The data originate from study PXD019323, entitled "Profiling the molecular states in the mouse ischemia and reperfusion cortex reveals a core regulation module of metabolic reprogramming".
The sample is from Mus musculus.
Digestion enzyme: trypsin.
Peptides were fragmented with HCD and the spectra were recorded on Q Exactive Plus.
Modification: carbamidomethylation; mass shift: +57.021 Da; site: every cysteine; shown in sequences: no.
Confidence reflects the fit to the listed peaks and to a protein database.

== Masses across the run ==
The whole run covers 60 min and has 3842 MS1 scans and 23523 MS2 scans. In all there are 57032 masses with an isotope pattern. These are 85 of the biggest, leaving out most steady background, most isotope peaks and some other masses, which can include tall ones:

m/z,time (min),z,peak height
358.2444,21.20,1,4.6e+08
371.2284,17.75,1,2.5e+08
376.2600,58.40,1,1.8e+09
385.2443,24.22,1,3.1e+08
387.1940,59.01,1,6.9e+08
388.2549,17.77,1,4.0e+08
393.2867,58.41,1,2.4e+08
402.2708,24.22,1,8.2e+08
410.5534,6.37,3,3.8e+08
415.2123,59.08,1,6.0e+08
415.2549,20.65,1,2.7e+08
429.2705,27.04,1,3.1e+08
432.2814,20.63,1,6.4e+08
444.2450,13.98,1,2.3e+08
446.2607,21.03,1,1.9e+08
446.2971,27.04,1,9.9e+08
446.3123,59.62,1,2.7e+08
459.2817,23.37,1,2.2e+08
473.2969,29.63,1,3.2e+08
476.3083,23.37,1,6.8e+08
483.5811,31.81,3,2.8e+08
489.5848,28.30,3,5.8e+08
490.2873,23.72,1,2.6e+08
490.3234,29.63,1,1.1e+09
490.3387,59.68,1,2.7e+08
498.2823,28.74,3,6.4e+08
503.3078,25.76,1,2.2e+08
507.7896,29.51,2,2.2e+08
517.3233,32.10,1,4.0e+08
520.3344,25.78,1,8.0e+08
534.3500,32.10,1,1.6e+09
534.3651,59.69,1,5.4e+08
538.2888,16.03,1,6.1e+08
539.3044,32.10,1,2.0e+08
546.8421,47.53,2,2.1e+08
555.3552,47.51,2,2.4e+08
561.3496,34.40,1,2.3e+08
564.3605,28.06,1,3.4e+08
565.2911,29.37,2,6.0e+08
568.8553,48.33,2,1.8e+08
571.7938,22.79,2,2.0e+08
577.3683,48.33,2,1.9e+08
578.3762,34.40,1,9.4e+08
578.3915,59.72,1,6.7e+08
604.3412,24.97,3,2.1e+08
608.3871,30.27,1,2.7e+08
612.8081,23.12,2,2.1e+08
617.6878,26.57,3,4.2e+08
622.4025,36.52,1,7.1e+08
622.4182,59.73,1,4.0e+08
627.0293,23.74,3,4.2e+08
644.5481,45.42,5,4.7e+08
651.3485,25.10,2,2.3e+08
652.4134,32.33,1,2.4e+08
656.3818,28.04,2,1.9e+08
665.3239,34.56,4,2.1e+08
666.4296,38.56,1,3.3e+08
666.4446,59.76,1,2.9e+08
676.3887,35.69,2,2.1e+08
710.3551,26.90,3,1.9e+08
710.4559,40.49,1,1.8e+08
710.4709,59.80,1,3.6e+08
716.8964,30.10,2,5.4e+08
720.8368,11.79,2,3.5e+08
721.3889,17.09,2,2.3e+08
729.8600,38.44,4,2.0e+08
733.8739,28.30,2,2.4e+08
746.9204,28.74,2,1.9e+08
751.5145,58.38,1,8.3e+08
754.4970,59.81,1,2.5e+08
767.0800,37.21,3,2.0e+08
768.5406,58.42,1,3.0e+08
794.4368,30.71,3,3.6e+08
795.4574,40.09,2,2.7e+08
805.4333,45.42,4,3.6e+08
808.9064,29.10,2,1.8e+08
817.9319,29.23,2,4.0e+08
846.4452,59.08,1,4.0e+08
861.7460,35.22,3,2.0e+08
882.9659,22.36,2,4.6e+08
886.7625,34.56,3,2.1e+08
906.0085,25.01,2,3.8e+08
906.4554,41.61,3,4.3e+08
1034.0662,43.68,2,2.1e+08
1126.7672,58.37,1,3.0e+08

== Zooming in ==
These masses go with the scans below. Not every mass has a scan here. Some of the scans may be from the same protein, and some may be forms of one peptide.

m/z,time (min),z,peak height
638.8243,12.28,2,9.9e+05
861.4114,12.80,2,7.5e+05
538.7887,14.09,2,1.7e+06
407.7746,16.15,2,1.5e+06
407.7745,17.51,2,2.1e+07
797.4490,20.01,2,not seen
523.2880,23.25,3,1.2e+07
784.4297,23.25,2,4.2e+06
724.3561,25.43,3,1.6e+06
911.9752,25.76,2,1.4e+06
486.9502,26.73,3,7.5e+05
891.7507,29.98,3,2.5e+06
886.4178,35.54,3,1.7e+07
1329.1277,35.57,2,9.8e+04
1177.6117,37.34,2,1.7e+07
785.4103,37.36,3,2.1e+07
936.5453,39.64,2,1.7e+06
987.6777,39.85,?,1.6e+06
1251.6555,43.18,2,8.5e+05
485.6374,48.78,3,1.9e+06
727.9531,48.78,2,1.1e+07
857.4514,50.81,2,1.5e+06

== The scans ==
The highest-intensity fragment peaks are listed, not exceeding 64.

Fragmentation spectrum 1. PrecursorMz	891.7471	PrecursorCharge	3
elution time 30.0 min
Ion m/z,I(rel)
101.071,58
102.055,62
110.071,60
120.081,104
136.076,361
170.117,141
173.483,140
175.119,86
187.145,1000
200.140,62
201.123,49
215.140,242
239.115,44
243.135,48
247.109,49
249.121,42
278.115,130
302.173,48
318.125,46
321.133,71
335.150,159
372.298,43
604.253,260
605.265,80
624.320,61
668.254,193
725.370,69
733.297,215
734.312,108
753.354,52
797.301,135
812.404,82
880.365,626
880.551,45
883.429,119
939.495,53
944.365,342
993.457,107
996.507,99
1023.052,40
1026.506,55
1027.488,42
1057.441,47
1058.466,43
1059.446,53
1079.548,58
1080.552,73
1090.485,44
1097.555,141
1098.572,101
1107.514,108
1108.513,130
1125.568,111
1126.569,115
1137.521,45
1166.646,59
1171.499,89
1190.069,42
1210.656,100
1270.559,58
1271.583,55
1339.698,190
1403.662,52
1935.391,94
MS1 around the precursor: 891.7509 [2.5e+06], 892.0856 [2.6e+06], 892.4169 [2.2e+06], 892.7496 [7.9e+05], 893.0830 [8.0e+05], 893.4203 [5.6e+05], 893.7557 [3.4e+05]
Suggested sequence: TISAK[+86.0368]THNSALEYNIFEGM[+15.9949]ECR (90%)
Ion assignments:
ion	m/z
Imm-E	102.06
Imm-H	110.07
Imm-F	120.08
Imm-Y	136.08
y1+	175.12
a2+	187.15
internal IS	201.12
b2+	215.14
internal TH	239.12
internal LE	243.14
internal YN	278.12
b3+	302.17
y2-NH3+	318.13
y2+	335.15
y5-CH4SO+	604.25
y5+	668.25
y6-CH4SO+	733.30
y6+	797.30
y7-CH4SO+	880.37
b8+	939.50
y7+	944.37
y8-CH4SO+	993.46
b9+	1026.51
y8+	1057.44
b10-H2O+	1079.55
b10-NH3+	1080.55
b10+	1097.56
y9+	1171.50
b11+	1210.66
y10-CH4SO+	1270.56
b12+	1339.70

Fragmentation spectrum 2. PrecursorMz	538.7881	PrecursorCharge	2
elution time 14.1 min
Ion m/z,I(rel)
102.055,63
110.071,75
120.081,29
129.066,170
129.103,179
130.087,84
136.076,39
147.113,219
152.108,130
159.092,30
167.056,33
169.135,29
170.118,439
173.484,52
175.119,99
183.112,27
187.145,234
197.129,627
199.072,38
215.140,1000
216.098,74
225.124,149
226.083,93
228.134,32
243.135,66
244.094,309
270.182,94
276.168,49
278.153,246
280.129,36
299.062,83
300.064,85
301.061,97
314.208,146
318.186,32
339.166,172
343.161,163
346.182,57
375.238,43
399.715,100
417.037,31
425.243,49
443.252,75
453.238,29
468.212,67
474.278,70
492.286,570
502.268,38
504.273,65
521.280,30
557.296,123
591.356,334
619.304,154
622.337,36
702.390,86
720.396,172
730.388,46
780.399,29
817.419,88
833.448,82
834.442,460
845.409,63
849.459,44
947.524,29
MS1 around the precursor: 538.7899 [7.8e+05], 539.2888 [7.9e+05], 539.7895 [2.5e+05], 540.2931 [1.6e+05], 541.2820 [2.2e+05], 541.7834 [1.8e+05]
Suggested sequence: EINEVK[+86.0368]MK (90%)
Ion assignments:
ion	m/z
a1+	102.06
y1-H2O+	129.10
y1-NH3+	130.09
y1+	147.11
a2+	215.14
internal NE-CO	216.10
b2-H2O+	225.12
internal NE-H2O	226.08
internal IN	228.13
b2+	243.14
internal NE	244.09
y2+	278.15
internal VK[+86.0368]	314.21
internal K[+86.0368]M-CO	318.19
b3-H2O+	339.17
internal NEV	343.16
internal K[+86.0368]M	346.18
internal EVK[+86.0368]-H2O	425.24
internal EVK[+86.0368]	443.25
b4-H2O+	468.21
y3-H2O+	474.28
y3+	492.29
internal NEVK[+86.0368]	557.30
y4+	591.36
y5-H2O+	702.39
y5+	720.40
y6-NH3+	817.42
y6+	834.44
y7+	947.52

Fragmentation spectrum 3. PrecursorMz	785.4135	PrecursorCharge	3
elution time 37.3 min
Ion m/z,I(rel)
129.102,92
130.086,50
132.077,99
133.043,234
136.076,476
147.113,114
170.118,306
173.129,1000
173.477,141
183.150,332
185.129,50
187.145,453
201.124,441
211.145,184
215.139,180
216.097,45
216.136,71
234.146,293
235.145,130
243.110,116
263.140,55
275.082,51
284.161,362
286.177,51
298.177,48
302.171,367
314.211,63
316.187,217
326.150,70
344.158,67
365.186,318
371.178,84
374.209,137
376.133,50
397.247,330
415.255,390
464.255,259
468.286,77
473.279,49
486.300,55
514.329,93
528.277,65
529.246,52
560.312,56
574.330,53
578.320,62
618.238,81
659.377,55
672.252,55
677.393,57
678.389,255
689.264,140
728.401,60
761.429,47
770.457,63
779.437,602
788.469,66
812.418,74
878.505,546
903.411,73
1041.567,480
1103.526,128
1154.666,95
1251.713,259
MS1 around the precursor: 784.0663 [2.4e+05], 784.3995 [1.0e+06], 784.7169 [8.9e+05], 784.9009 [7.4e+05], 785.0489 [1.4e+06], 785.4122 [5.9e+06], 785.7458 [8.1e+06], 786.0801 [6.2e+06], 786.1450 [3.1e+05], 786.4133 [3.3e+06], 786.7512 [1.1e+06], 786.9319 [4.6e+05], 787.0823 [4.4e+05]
Suggested sequence: SITIANQTNCPLYVTK[+86.0368]VMSK (90%)
Ion assignments:
ion	m/z
y1-H2O+	129.10
y1-NH3+	130.09
Imm-C(cam)	133.04
Imm-Y	136.08
y1+	147.11
a2+	173.13
internal PL-CO	183.15
internal IA	185.13
internal IT-CO	187.15
b2+	201.12
internal PL	211.15
internal IT	215.14
internal TN	216.10
y2-H2O+	216.14
y2+	234.15
internal YV-CO	235.15
internal NQ	243.11
internal YV	263.14
internal NC	275.08
b3-H2O+	284.16
internal TIA	286.18
internal TK[+86.0368]-H2O	298.18
b3+	302.17
internal K[+86.0368]V	314.21
internal TK[+86.0368]	316.19
internal NQT-H2O	326.15
internal NQT	344.16
y3+	365.19
internal CPL	371.18
internal PLY	374.21
internal TNC	376.13
b4-H2O+	397.25
b4+	415.26
y4+	464.26
b5-H2O+	468.29
internal PLYV	473.28
b5+	486.30
internal VTK[+86.0368]V	514.33
internal PLYVT	574.33
internal YVTK[+86.0368]	578.32
y5+	678.39
b7+	728.40
y6-H2O+	761.43
y6+	779.44
b8-NH3+	812.42
y7+	878.51
y8+	1041.57
b10+	1103.53
y9+	1154.67
y10+	1251.71

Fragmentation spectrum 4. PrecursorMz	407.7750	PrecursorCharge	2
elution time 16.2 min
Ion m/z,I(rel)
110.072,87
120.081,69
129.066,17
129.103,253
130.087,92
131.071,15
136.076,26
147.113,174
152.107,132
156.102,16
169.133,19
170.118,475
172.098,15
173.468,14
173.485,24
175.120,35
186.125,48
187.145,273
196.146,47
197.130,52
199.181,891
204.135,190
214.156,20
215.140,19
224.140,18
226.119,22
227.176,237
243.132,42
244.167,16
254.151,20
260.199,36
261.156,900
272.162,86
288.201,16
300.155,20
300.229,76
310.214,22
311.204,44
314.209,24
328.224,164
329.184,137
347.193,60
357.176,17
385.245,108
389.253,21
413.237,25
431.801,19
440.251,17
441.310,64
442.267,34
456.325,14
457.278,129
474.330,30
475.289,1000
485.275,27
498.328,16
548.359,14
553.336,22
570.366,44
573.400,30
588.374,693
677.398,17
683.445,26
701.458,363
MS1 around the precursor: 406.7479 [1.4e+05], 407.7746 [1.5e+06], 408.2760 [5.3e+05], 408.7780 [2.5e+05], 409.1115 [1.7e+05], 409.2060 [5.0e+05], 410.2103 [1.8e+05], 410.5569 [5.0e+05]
Suggested sequence: LLIK[+86.0368]GGK (45%); or ILIK[+86.0368]GGK (45%)
Ion assignments under the best match:
ion	m/z
y1-H2O+	129.10
y1-NH3+	130.09
y1+	147.11
y2-H2O+	186.13
a2+	199.18
y2+	204.14
b2+	227.18
internal K[+86.0368]G-CO	244.17
y3+	261.16
internal K[+86.0368]G	272.16
internal IK[+86.0368]-CO	300.23
internal IK[+86.0368]	328.22
internal K[+86.0368]GG	329.18
internal IK[+86.0368]G	385.25
internal LIK[+86.0368]	441.31
internal IK[+86.0368]GG	442.27
y4-H2O+	457.28
y4+	475.29
internal LIK[+86.0368]G	498.33
y5+	588.37
y6+	701.46

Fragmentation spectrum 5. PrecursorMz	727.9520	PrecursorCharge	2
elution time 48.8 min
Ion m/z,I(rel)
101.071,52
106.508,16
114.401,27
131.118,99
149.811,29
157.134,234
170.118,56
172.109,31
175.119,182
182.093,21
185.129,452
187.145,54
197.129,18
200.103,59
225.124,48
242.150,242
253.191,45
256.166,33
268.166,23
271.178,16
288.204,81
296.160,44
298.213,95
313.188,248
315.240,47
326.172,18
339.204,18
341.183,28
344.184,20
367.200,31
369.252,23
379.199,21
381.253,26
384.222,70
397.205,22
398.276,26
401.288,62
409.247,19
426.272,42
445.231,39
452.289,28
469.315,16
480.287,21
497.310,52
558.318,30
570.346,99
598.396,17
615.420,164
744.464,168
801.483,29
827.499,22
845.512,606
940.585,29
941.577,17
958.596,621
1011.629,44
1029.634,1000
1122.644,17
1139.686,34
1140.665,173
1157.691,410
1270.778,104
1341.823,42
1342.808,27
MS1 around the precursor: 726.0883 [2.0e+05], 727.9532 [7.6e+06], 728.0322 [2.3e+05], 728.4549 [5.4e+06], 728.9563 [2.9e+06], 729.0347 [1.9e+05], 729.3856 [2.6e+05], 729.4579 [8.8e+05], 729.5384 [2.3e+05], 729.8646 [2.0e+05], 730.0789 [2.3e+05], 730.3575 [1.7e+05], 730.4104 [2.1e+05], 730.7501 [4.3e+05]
Suggested sequence: LALQALTEK[+86.0368]LLR (90%)
Ion assignments:
ion	m/z
Imm-Q	101.07
a2+	157.13
internal QA-CO	172.11
y1+	175.12
b2+	185.13
internal QA	200.10
internal LQ	242.15
y2-NH3+	271.18
y2+	288.20
b3+	298.21
internal ALQ	313.19
internal EK[+86.0368]-H2O	326.17
internal EK[+86.0368]	344.18
internal ALQA	384.22
a4+	398.28
y3+	401.29
b4-NH3+	409.25
b4+	426.27
internal TEK[+86.0368]	445.23
a5+	469.32
b5-NH3+	480.29
b5+	497.31
internal LTEK[+86.0368]	558.32
y9-H2O++	570.35
y4-NH3+	598.40
y4+	615.42
y5+	744.46
y6-H2O+	827.50
y6+	845.51
y7-H2O+	940.59
y7-NH3+	941.58
y7+	958.60
y8-H2O+	1011.63
y8+	1029.63
y9-H2O+	1139.69
y9-NH3+	1140.67
y9+	1157.69
y10+	1270.78
y11+	1341.82

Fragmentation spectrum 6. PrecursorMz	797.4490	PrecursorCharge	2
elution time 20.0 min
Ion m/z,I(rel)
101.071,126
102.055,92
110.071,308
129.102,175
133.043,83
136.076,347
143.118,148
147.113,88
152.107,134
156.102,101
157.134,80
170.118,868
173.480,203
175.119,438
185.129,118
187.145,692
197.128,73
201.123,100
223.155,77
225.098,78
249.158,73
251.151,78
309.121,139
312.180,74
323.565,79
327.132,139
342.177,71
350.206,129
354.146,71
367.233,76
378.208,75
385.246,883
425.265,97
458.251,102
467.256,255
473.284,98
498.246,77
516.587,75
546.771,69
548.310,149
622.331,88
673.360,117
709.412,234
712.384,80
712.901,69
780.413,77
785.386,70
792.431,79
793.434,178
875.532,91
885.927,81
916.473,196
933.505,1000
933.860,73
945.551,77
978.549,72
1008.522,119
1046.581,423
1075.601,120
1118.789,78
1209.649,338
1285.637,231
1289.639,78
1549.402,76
Suggested sequence: GLK[+86.0368]YIHSANVLHR (90%)
Ion assignments:
ion	m/z
Imm-H	110.07
Imm-Y	136.08
a2+	143.12
y1+	175.12
internal IH-CO	223.16
internal HS	225.10
internal IH	251.15
y2+	312.18
b3-H2O+	367.23
b3+	385.25
y3+	425.27
y8-H2O++	458.25
y8++	467.26
b4+	548.31
y6+	709.41
y8-NH3+	916.47
y8+	933.51
y9+	1046.58
y10+	1209.65

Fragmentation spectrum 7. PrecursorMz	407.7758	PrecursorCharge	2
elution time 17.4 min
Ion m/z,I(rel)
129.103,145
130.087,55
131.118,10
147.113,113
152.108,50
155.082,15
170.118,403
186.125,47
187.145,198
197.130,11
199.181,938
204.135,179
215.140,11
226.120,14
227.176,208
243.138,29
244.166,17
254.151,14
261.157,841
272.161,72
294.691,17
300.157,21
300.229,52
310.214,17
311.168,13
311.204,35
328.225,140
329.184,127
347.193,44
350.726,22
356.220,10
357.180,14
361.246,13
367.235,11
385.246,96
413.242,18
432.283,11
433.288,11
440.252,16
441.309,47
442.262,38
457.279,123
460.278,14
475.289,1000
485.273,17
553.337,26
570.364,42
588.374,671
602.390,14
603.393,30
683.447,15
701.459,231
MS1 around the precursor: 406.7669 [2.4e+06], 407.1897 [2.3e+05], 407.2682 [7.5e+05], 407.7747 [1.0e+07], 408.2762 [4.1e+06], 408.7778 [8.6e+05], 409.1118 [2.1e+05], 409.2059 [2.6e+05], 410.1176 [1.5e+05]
Suggested sequence: LLIK[+86.0368]GGK (45%); or ILIK[+86.0368]GGK (45%)
Ion assignments under the best match:
ion	m/z
y1-H2O+	129.10
y1-NH3+	130.09
y1+	147.11
y2-H2O+	186.13
a2+	199.18
y2+	204.14
b2+	227.18
internal K[+86.0368]G-CO	244.17
y3+	261.16
internal K[+86.0368]G	272.16
y5++	294.69
internal IK[+86.0368]-CO	300.23
internal IK[+86.0368]	328.23
internal K[+86.0368]GG	329.18
internal IK[+86.0368]G	385.25
internal LIK[+86.0368]	441.31
y4-H2O+	457.28
y4+	475.29
y5+	588.37
y6+	701.46

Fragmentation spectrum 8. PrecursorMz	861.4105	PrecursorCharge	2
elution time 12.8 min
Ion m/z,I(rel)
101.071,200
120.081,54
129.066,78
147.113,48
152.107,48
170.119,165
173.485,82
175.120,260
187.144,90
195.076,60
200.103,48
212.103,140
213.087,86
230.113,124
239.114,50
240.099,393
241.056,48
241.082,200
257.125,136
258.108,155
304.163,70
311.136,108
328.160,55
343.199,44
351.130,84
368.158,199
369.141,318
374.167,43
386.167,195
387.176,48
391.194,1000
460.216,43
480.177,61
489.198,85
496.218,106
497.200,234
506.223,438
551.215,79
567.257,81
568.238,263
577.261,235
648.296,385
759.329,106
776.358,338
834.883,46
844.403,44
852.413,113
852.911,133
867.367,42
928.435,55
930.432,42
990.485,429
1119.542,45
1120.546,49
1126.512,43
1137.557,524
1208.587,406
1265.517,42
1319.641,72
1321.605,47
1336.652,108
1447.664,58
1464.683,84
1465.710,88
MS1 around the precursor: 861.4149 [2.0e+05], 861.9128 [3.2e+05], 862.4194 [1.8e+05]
Suggested sequence: QEQQAFK[+86.0368]QAADSER (90%)
Ion assignments:
ion	m/z
a1+	101.07
Imm-F	120.08
y1+	175.12
internal QA	200.10
a2+	230.11
b2-H2O+	240.10
b2-NH3+	241.08
internal QQ	257.13
b2+	258.11
y2+	304.16
internal QQA	328.16
internal K[+86.0368]Q	343.20
b3-H2O+	368.16
b3-NH3+	369.14
y3-NH3+	374.17
b3+	386.17
y3+	391.19
y4-NH3+	489.20
b4-H2O+	496.22
b4-NH3+	497.20
y4+	506.22
b5-H2O+	567.26
b5-NH3+	568.24
y5+	577.26
y6+	648.30
y7-NH3+	759.33
y7+	776.36
prec-H2O++	852.41
prec-NH3++	852.91
y8+	990.49
y9-H2O+	1119.54
y9-NH3+	1120.55
y9+	1137.56
y10+	1208.59
y11-NH3+	1319.64
y11+	1336.65
y12-NH3+	1447.66

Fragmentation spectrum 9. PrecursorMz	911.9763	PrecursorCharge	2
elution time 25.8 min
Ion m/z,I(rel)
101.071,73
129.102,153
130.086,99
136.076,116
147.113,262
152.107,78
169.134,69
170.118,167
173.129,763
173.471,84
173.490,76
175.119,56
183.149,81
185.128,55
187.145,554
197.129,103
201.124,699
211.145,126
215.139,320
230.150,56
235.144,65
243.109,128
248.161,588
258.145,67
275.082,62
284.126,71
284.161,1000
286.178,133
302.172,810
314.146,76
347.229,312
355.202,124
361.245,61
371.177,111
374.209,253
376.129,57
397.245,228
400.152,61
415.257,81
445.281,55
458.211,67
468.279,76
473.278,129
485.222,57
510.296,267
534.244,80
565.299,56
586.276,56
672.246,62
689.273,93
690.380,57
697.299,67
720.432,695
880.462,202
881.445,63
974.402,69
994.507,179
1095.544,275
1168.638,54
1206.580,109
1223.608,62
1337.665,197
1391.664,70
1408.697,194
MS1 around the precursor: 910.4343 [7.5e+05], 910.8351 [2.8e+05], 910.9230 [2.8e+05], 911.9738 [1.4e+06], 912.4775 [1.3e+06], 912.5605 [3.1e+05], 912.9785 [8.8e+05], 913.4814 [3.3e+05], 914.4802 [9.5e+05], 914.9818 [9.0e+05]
Compared with scan 3, this peptide measures about 531.28 Da lighter. The peaks in common include that scan's b2+, b3+, b4+ and y1+. Shifted by that mass: that scan's y6+ to 248.16 (y2+ here), y7+ to 347.23 (y3+ here), y8+ to 510.30 (y4+ here), y10+ to 720.43 (y6+ here).
Suggested sequence: SITIANQTNCPLYVTK (99%)
Ion assignments:
ion	m/z
Imm-Q	101.07
y1-H2O+	129.10
y1-NH3+	130.09
Imm-Y	136.08
y1+	147.11
a2+	173.13
internal PL-CO	183.15
internal IA	185.13
internal IT-CO	187.15
internal IT-H2O	197.13
b2+	201.12
internal PL	211.15
internal IT	215.14
y2-H2O+	230.15
internal NQ	243.11
y2+	248.16
internal NC	275.08
b3-H2O+	284.16
internal TIA	286.18
b3+	302.17
internal ANQ	314.15
y3+	347.23
internal CPL	371.18
internal PLY	374.21
internal TNC	376.13
b4-H2O+	397.25
b4+	415.26
b5-H2O+	468.28
internal PLYV	473.28
internal NCPL	485.22
y4+	510.30
internal CPLY	534.24
y6+	720.43
y7+	880.46
y8+	994.51
y9+	1095.54
y10-NH3+	1206.58
y10+	1223.61
y11+	1337.67
y12-NH3+	1391.66
y12+	1408.70

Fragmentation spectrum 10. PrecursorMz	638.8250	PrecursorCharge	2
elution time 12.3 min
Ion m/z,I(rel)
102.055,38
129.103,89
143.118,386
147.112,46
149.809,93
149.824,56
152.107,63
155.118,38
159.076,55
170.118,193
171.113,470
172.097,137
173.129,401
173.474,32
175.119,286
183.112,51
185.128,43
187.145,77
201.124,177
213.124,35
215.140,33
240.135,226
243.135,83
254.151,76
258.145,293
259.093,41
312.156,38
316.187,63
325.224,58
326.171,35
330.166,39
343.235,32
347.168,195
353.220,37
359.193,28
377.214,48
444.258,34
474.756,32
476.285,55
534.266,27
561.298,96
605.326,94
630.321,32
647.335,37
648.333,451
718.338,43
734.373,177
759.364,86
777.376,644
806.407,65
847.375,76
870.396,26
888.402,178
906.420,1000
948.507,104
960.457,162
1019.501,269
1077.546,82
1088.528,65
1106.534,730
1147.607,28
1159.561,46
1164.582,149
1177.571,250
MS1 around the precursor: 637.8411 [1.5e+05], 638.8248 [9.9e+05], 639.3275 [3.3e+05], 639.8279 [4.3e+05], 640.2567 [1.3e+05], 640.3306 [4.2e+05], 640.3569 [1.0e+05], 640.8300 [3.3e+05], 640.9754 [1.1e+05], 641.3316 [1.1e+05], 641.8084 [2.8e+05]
Suggested sequence: VASLEESK[+86.0368]GDR (90%)
Ion assignments:
ion	m/z
Imm-E	102.06
a2+	143.12
internal AS	159.08
b2+	171.11
internal SL-CO	173.13
y1+	175.12
internal SL-H2O	183.11
internal SL	201.12
internal LE-CO	215.14
b3-H2O+	240.14
internal LE	243.14
b3+	258.15
internal EE	259.09
internal SLE-H2O	312.16
internal SLE	330.17
y3+	347.17
b4-H2O+	353.22
internal SK[+86.0368]G	359.19
y4+	561.30
y5+	648.33
y6-H2O+	759.36
y6+	777.38
y7-H2O+	888.40
y7+	906.42
y8+	1019.50
y9-H2O+	1088.53
y9+	1106.53
y10-H2O+	1159.56
y10+	1177.57

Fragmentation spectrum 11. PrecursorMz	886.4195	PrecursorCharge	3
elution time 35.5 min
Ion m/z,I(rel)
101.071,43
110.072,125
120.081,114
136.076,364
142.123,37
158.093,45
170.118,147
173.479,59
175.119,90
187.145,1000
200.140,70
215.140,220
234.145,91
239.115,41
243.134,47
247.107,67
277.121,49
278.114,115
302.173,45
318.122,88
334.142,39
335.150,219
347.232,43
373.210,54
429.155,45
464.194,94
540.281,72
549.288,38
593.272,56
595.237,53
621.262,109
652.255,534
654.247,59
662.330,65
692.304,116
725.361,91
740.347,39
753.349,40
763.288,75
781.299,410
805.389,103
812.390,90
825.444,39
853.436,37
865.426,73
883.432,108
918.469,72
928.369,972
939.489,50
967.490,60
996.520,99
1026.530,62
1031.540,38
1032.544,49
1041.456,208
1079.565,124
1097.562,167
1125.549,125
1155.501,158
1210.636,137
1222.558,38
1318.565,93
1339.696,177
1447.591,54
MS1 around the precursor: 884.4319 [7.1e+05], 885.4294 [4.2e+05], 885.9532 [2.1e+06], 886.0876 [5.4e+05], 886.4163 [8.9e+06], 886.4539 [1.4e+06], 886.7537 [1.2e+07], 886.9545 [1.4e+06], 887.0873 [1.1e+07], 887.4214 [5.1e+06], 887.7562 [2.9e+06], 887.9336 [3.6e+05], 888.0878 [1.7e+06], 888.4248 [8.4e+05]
Compared with scan 1, this peptide measures about 15.98 Da lighter. Shared peaks include scan 1's b2+, b3+, b8+, b10+, b11+, b12+, y1+ and y2+. Shifted by that mass: scan 1's y7+ to 928.37, y8+ to 1041.46, y9+ to 1155.50.
Suggested sequence: TISAK[+86.0368]THNSALEYNIFEGMECR (90%)
Ion assignments:
ion	m/z
Imm-H	110.07
Imm-F	120.08
Imm-Y	136.08
y1-NH3+	158.09
y1+	175.12
a2+	187.15
b2+	215.14
internal TH	239.12
internal LE	243.13
internal FE	277.12
internal YN	278.11
b3+	302.17
y2-NH3+	318.12
internal FEG	334.14
y2+	335.15
b4+	373.21
y3+	464.19
b10-H2O++	540.28
b10++	549.29
y4+	595.24
y5+	652.26
y6-H2O+	763.29
y6+	781.30
b7+	825.44
b15++	865.43
y7+	928.37
b8+	939.49
b9+	1026.53
y8+	1041.46
b10-H2O+	1079.57
b10+	1097.56
y9+	1155.50
b11+	1210.64
y10+	1318.57
b12+	1339.70
y11+	1447.59

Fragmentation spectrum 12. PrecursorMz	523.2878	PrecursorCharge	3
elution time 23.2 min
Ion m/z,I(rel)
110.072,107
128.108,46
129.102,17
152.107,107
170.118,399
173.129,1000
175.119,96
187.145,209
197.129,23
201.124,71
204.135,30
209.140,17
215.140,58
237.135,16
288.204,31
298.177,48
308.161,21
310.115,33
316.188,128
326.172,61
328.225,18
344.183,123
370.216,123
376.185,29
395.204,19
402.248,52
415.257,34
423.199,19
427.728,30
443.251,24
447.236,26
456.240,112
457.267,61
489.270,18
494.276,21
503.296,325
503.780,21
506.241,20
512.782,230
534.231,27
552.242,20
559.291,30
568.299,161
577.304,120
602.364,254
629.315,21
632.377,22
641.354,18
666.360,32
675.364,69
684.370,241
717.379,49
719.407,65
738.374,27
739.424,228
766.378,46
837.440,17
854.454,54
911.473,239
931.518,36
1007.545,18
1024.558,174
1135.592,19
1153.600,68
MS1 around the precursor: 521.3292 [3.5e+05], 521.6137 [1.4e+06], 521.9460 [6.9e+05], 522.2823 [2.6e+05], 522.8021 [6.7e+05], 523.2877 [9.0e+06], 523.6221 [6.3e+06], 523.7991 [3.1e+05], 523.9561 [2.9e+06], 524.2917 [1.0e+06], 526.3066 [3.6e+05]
Suggested sequence: SIK[+86.0368]ELGDHVTNLR (90%)
Ion assignments:
ion	m/z
Imm-H	110.07
a2+	173.13
y1+	175.12
b2+	201.12
internal HV-CO	209.14
internal HV	237.14
y2+	288.20
internal GDH	310.12
internal K[+86.0368]E-CO	316.19
internal K[+86.0368]E-H2O	326.17
internal IK[+86.0368]	328.23
internal K[+86.0368]E	344.18
y6++	370.22
y3+	402.25
b3+	415.26
internal LGDH	423.20
y7++	427.73
y8-H2O++	447.24
y8++	456.24
internal IK[+86.0368]E	457.27
y12+++	494.28
y4+	503.30
y9-H2O++	503.78
y9++	512.78
y10-H2O++	568.30
y10++	577.30
y5+	602.36
y11-H2O++	675.36
y11++	684.37
y6+	739.42
y7+	854.45
y8+	911.47
y9+	1024.56
y10-H2O+	1135.59
y10+	1153.60

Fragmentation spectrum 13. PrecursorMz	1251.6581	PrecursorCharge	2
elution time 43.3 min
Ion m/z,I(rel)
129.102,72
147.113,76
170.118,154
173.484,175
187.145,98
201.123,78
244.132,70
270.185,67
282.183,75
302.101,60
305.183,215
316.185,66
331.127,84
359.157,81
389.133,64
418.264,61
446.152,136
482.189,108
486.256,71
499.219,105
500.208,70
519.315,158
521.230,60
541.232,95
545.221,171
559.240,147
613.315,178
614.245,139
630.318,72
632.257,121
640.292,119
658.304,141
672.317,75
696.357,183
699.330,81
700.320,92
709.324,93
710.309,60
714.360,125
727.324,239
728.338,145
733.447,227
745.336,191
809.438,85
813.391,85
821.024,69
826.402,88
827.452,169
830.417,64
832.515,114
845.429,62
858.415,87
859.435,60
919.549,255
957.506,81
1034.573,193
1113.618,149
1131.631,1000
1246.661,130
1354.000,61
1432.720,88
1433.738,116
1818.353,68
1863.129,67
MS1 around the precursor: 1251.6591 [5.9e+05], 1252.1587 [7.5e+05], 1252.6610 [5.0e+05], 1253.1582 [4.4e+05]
Suggested sequence: ISVGSDADLVIWDPDSVK[+86.0368]TISAK (90%)
Ion assignments:
ion	m/z
y1-H2O+	129.10
y1+	147.11
b2+	201.12
internal SVG	244.13
b3-H2O+	282.18
internal DAD	302.10
y3+	305.18
internal K[+86.0368]T	316.19
internal GSDA	331.13
internal VGSD	359.16
internal SDAD	389.13
y4+	418.26
y5+	519.32
b7+	630.32
b8-H2O+	727.32
y6+	733.45
b8+	745.34
y7+	832.52
b9+	858.42
y8+	919.55
b10+	957.51
y9+	1034.57
y10-H2O+	1113.62
y10+	1131.63
y11+	1246.66
y12+	1432.72

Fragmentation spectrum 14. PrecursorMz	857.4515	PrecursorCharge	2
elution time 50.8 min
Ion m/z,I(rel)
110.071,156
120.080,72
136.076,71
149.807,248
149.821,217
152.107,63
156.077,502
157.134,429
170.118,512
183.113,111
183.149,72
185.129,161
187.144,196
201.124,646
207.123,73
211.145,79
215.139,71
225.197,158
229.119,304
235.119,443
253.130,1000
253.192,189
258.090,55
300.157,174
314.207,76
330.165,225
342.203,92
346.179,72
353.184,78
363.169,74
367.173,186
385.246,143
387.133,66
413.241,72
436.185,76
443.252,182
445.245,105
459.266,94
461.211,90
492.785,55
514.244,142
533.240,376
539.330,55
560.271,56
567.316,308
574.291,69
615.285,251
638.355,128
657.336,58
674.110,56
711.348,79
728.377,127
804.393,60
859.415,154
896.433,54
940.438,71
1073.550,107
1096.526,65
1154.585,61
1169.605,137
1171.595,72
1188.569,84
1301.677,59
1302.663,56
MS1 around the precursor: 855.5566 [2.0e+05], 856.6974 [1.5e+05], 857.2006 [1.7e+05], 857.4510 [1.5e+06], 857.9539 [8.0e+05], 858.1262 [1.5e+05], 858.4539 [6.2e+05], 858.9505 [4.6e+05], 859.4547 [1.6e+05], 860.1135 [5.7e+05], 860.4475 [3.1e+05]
Suggested sequence: ALDLLDK[+86.0368]MLTFNPH (90%)
Ion assignments:
ion	m/z
Imm-H	110.07
Imm-F	120.08
y1+	156.08
a2+	157.13
b2+	185.13
y2-H2O+	235.12
y2+	253.13
b3+	300.16
internal LDL	342.20
internal MLT	346.18
internal TFN	363.17
y3+	367.17
a4+	385.25
b4+	413.24
internal LDK[+86.0368]	443.25
internal K[+86.0368]ML	459.27
internal DK[+86.0368]M	461.21
y4+	514.24
internal LDK[+86.0368]M	574.29
y5+	615.29
y6-NH3+	711.35
y6+	728.38
y7+	859.42
y8+	1073.55
y9+	1188.57
y10+	1301.68

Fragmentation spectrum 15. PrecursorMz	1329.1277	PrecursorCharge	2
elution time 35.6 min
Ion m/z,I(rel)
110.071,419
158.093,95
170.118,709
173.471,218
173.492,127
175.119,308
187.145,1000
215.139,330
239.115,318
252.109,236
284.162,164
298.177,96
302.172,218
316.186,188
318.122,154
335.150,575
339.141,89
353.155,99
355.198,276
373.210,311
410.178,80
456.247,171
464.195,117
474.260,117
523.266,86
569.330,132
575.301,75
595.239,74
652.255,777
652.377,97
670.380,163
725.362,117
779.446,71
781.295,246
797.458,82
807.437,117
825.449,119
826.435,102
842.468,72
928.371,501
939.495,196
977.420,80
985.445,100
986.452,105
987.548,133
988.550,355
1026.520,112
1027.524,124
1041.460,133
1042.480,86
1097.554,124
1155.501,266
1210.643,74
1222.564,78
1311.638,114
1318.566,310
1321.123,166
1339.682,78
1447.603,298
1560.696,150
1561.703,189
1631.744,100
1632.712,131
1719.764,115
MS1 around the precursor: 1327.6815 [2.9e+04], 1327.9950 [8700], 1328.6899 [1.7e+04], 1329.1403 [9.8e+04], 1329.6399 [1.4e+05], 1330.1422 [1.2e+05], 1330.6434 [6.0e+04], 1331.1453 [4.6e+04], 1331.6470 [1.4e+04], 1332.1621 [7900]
The same neutral mass as scan 11, in a different charge state and at about the same time. Shared peaks include scan 11's y4+, y5+, y6+, y7+, y8+, y9+, y10+ and y11+.
Suggested sequence: TISAK[+86.0368]THNSALEYNIFEGMECR (90%)
Ion assignments:
ion	m/z
Imm-H	110.07
y1-NH3+	158.09
y1+	175.12
a2+	187.15
b2+	215.14
internal TH	239.12
internal HN	252.11
b3-H2O+	284.16
internal K[+86.0368]T-H2O	298.18
b3+	302.17
internal K[+86.0368]T	316.19
y2-NH3+	318.12
y2+	335.15
internal HNS	339.14
b4-H2O+	355.20
b4+	373.21
internal HNSA	410.18
y3+	464.20
internal SAK[+86.0368]T	474.26
b5-H2O+	569.33
y4+	595.24
y5+	652.26
b6-H2O+	670.38
y6+	781.30
a7+	797.46
b7-H2O+	807.44
b7+	825.45
y7+	928.37
b8+	939.50
y16++	985.45
b9+	1026.52
b9+ isotope	1027.52
y8+	1041.46
b10+	1097.55
y9+	1155.50
b11+	1210.64
y10+	1318.57
b12+	1339.68
y11+	1447.60
y12+	1560.70
y12+ isotope	1561.70
y13+	1631.74

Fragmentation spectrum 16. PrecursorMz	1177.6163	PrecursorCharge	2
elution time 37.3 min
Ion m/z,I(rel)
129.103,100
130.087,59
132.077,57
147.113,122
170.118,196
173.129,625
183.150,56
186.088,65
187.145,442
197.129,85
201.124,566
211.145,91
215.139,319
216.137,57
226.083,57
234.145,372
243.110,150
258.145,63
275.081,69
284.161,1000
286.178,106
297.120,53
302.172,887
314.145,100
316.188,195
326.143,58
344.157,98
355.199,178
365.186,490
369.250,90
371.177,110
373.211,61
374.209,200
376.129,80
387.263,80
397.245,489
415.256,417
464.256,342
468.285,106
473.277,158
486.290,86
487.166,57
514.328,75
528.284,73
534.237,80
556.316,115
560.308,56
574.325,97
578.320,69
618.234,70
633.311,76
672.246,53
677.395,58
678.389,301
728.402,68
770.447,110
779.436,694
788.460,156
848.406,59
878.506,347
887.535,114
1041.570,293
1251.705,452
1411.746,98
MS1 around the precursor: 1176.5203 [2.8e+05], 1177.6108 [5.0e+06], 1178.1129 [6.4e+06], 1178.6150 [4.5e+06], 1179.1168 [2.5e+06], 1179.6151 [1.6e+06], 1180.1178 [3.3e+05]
Same neutral mass as scan 3, at another charge and at about the same time. Shared peaks include that scan's y2+, y3+, y4+, y5+, y6+, y7+, y8+ and y10+.
Suggested sequence: SITIANQTNCPLYVTK[+86.0368]VMSK (90%)
Ion assignments:
ion	m/z
y1-H2O+	129.10
y1-NH3+	130.09
y1+	147.11
a2+	173.13
internal PL-CO	183.15
internal AN	186.09
internal IT-CO	187.15
internal IT-H2O	197.13
b2+	201.12
internal PL	211.15
internal IT	215.14
y2-H2O+	216.14
y2+	234.15
internal NQ	243.11
internal NC	275.08
b3-H2O+	284.16
internal TIA	286.18
b3+	302.17
internal ANQ	314.15
internal TK[+86.0368]	316.19
internal NQT	344.16
y3+	365.19
internal CPL	371.18
internal PLY	374.21
internal TNC	376.13
a4+	387.26
b4-H2O+	397.25
b4+	415.26
y4+	464.26
b5-H2O+	468.29
internal PLYV	473.28
b5+	486.29
internal VTK[+86.0368]V	514.33
internal CPLY	534.24
internal PLYVT	574.33
internal YVTK[+86.0368]	578.32
y5+	678.39
b7+	728.40
y6+	779.44
internal PLYVTK[+86.0368]	788.46
y7+	878.51
y8+	1041.57
y10+	1251.71
y11+	1411.75

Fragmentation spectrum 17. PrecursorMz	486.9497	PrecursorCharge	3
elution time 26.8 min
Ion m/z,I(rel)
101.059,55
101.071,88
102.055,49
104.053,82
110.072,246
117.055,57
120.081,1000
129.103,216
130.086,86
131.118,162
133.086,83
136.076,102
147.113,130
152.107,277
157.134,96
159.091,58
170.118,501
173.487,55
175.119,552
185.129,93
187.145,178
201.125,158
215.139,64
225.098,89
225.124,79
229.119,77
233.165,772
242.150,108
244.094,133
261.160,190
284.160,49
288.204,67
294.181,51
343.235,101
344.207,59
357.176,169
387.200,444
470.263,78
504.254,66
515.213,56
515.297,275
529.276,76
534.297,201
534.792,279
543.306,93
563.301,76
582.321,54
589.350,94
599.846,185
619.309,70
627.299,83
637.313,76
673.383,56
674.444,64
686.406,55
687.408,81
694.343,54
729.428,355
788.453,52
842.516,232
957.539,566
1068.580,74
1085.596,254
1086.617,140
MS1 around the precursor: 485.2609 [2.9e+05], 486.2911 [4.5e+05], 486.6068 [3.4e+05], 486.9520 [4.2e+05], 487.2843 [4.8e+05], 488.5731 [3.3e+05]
Suggested sequence: IFLQDIK[+86.0368]KPDR (90%)
Ion assignments:
ion	m/z
Imm-Q	101.07
Imm-F	120.08
y1+	175.12
internal DI-CO	201.13
internal DI	229.12
a2+	233.17
internal LQ	242.15
internal QD	244.09
b2+	261.16
internal K[+86.0368]K	343.24
internal LQD	357.18
y3+	387.20
internal LQDI	470.26
y4+	515.30
y8-H2O++	534.30
y8-NH3++	534.79
y8++	543.31
y9++	599.85
y10++	673.38
y5+	729.43
y6+	842.52
y7+	957.54
y8-NH3+	1068.58
y8+	1085.60

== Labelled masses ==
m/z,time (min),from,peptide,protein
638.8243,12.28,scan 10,VASLEESK[+86.0368]GDR,Ckap4
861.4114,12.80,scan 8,QEQQAFK[+86.0368]QAADSER,Ckap4
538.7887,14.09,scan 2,EINEVK[+86.0368]MK,Ckap4
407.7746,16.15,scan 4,LLIK[+86.0368]GGK (I or L uncertain),Dpysl2 (or a close relative)
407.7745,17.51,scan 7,LLIK[+86.0368]GGK (I or L uncertain),Dpysl2 (or a close relative)
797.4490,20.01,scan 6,GLK[+86.0368]YIHSANVLHR,Mapk1 (or a close relative)
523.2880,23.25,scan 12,SIK[+86.0368]ELGDHVTNLR,Fth1
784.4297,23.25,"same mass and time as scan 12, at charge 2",SIK[+86.0368]ELGDHVTNLR,Fth1
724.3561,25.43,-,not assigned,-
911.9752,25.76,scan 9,SITIANQTNCPLYVTK,Dpysl2
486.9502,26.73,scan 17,IFLQDIK[+86.0368]KPDR,Fth1
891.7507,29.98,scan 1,TISAK[+86.0368]THNSALEYNIFEGM[+15.9949]ECR,Dpysl2
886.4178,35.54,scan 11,TISAK[+86.0368]THNSALEYNIFEGMECR,Dpysl2
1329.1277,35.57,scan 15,TISAK[+86.0368]THNSALEYNIFEGMECR,Dpysl2
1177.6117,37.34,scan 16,SITIANQTNCPLYVTK[+86.0368]VMSK,Dpysl2
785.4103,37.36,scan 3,SITIANQTNCPLYVTK[+86.0368]VMSK,Dpysl2
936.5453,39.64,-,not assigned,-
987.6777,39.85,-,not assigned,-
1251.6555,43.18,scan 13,ISVGSDADLVIWDPDSVK[+86.0368]TISAK,Dpysl2
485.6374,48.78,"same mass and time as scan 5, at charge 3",LALQALTEK[+86.0368]LLR,Ckap4
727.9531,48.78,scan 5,LALQALTEK[+86.0368]LLR,Ckap4
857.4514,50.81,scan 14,ALDLLDK[+86.0368]MLTFNPH,Mapk1

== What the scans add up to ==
- Scans 1, 3, 4, 7, 9, 11, 13, 15 and 16: 5 peptides of Dihydropyrimidinase-related protein 2 (Dpysl2, O08553). These scans cover residues 17-23, 239-258 and 401-440 of its 572 residues. 1 of the peptides could also come from a close relative.
- Scans 2, 5, 8 and 10: 4 peptides of Cytoskeleton-associated protein 4 (Ckap4, Q8BMK4). These scans cover residues 244-262 and 313-338 of its 575 residues.
- Scans 6 and 14: 2 peptides of Mitogen-activated protein kinase 1 (Mapk1, P63085). These scans cover residues 134-146 and 284-297 of its 358 residues. 1 of the peptides could also come from a close relative.
- Scans 12 and 17: 2 peptides of Ferritin heavy chain (Fth1, P09528). These scans cover residues 81-91 and 145-157 of its 182 residues.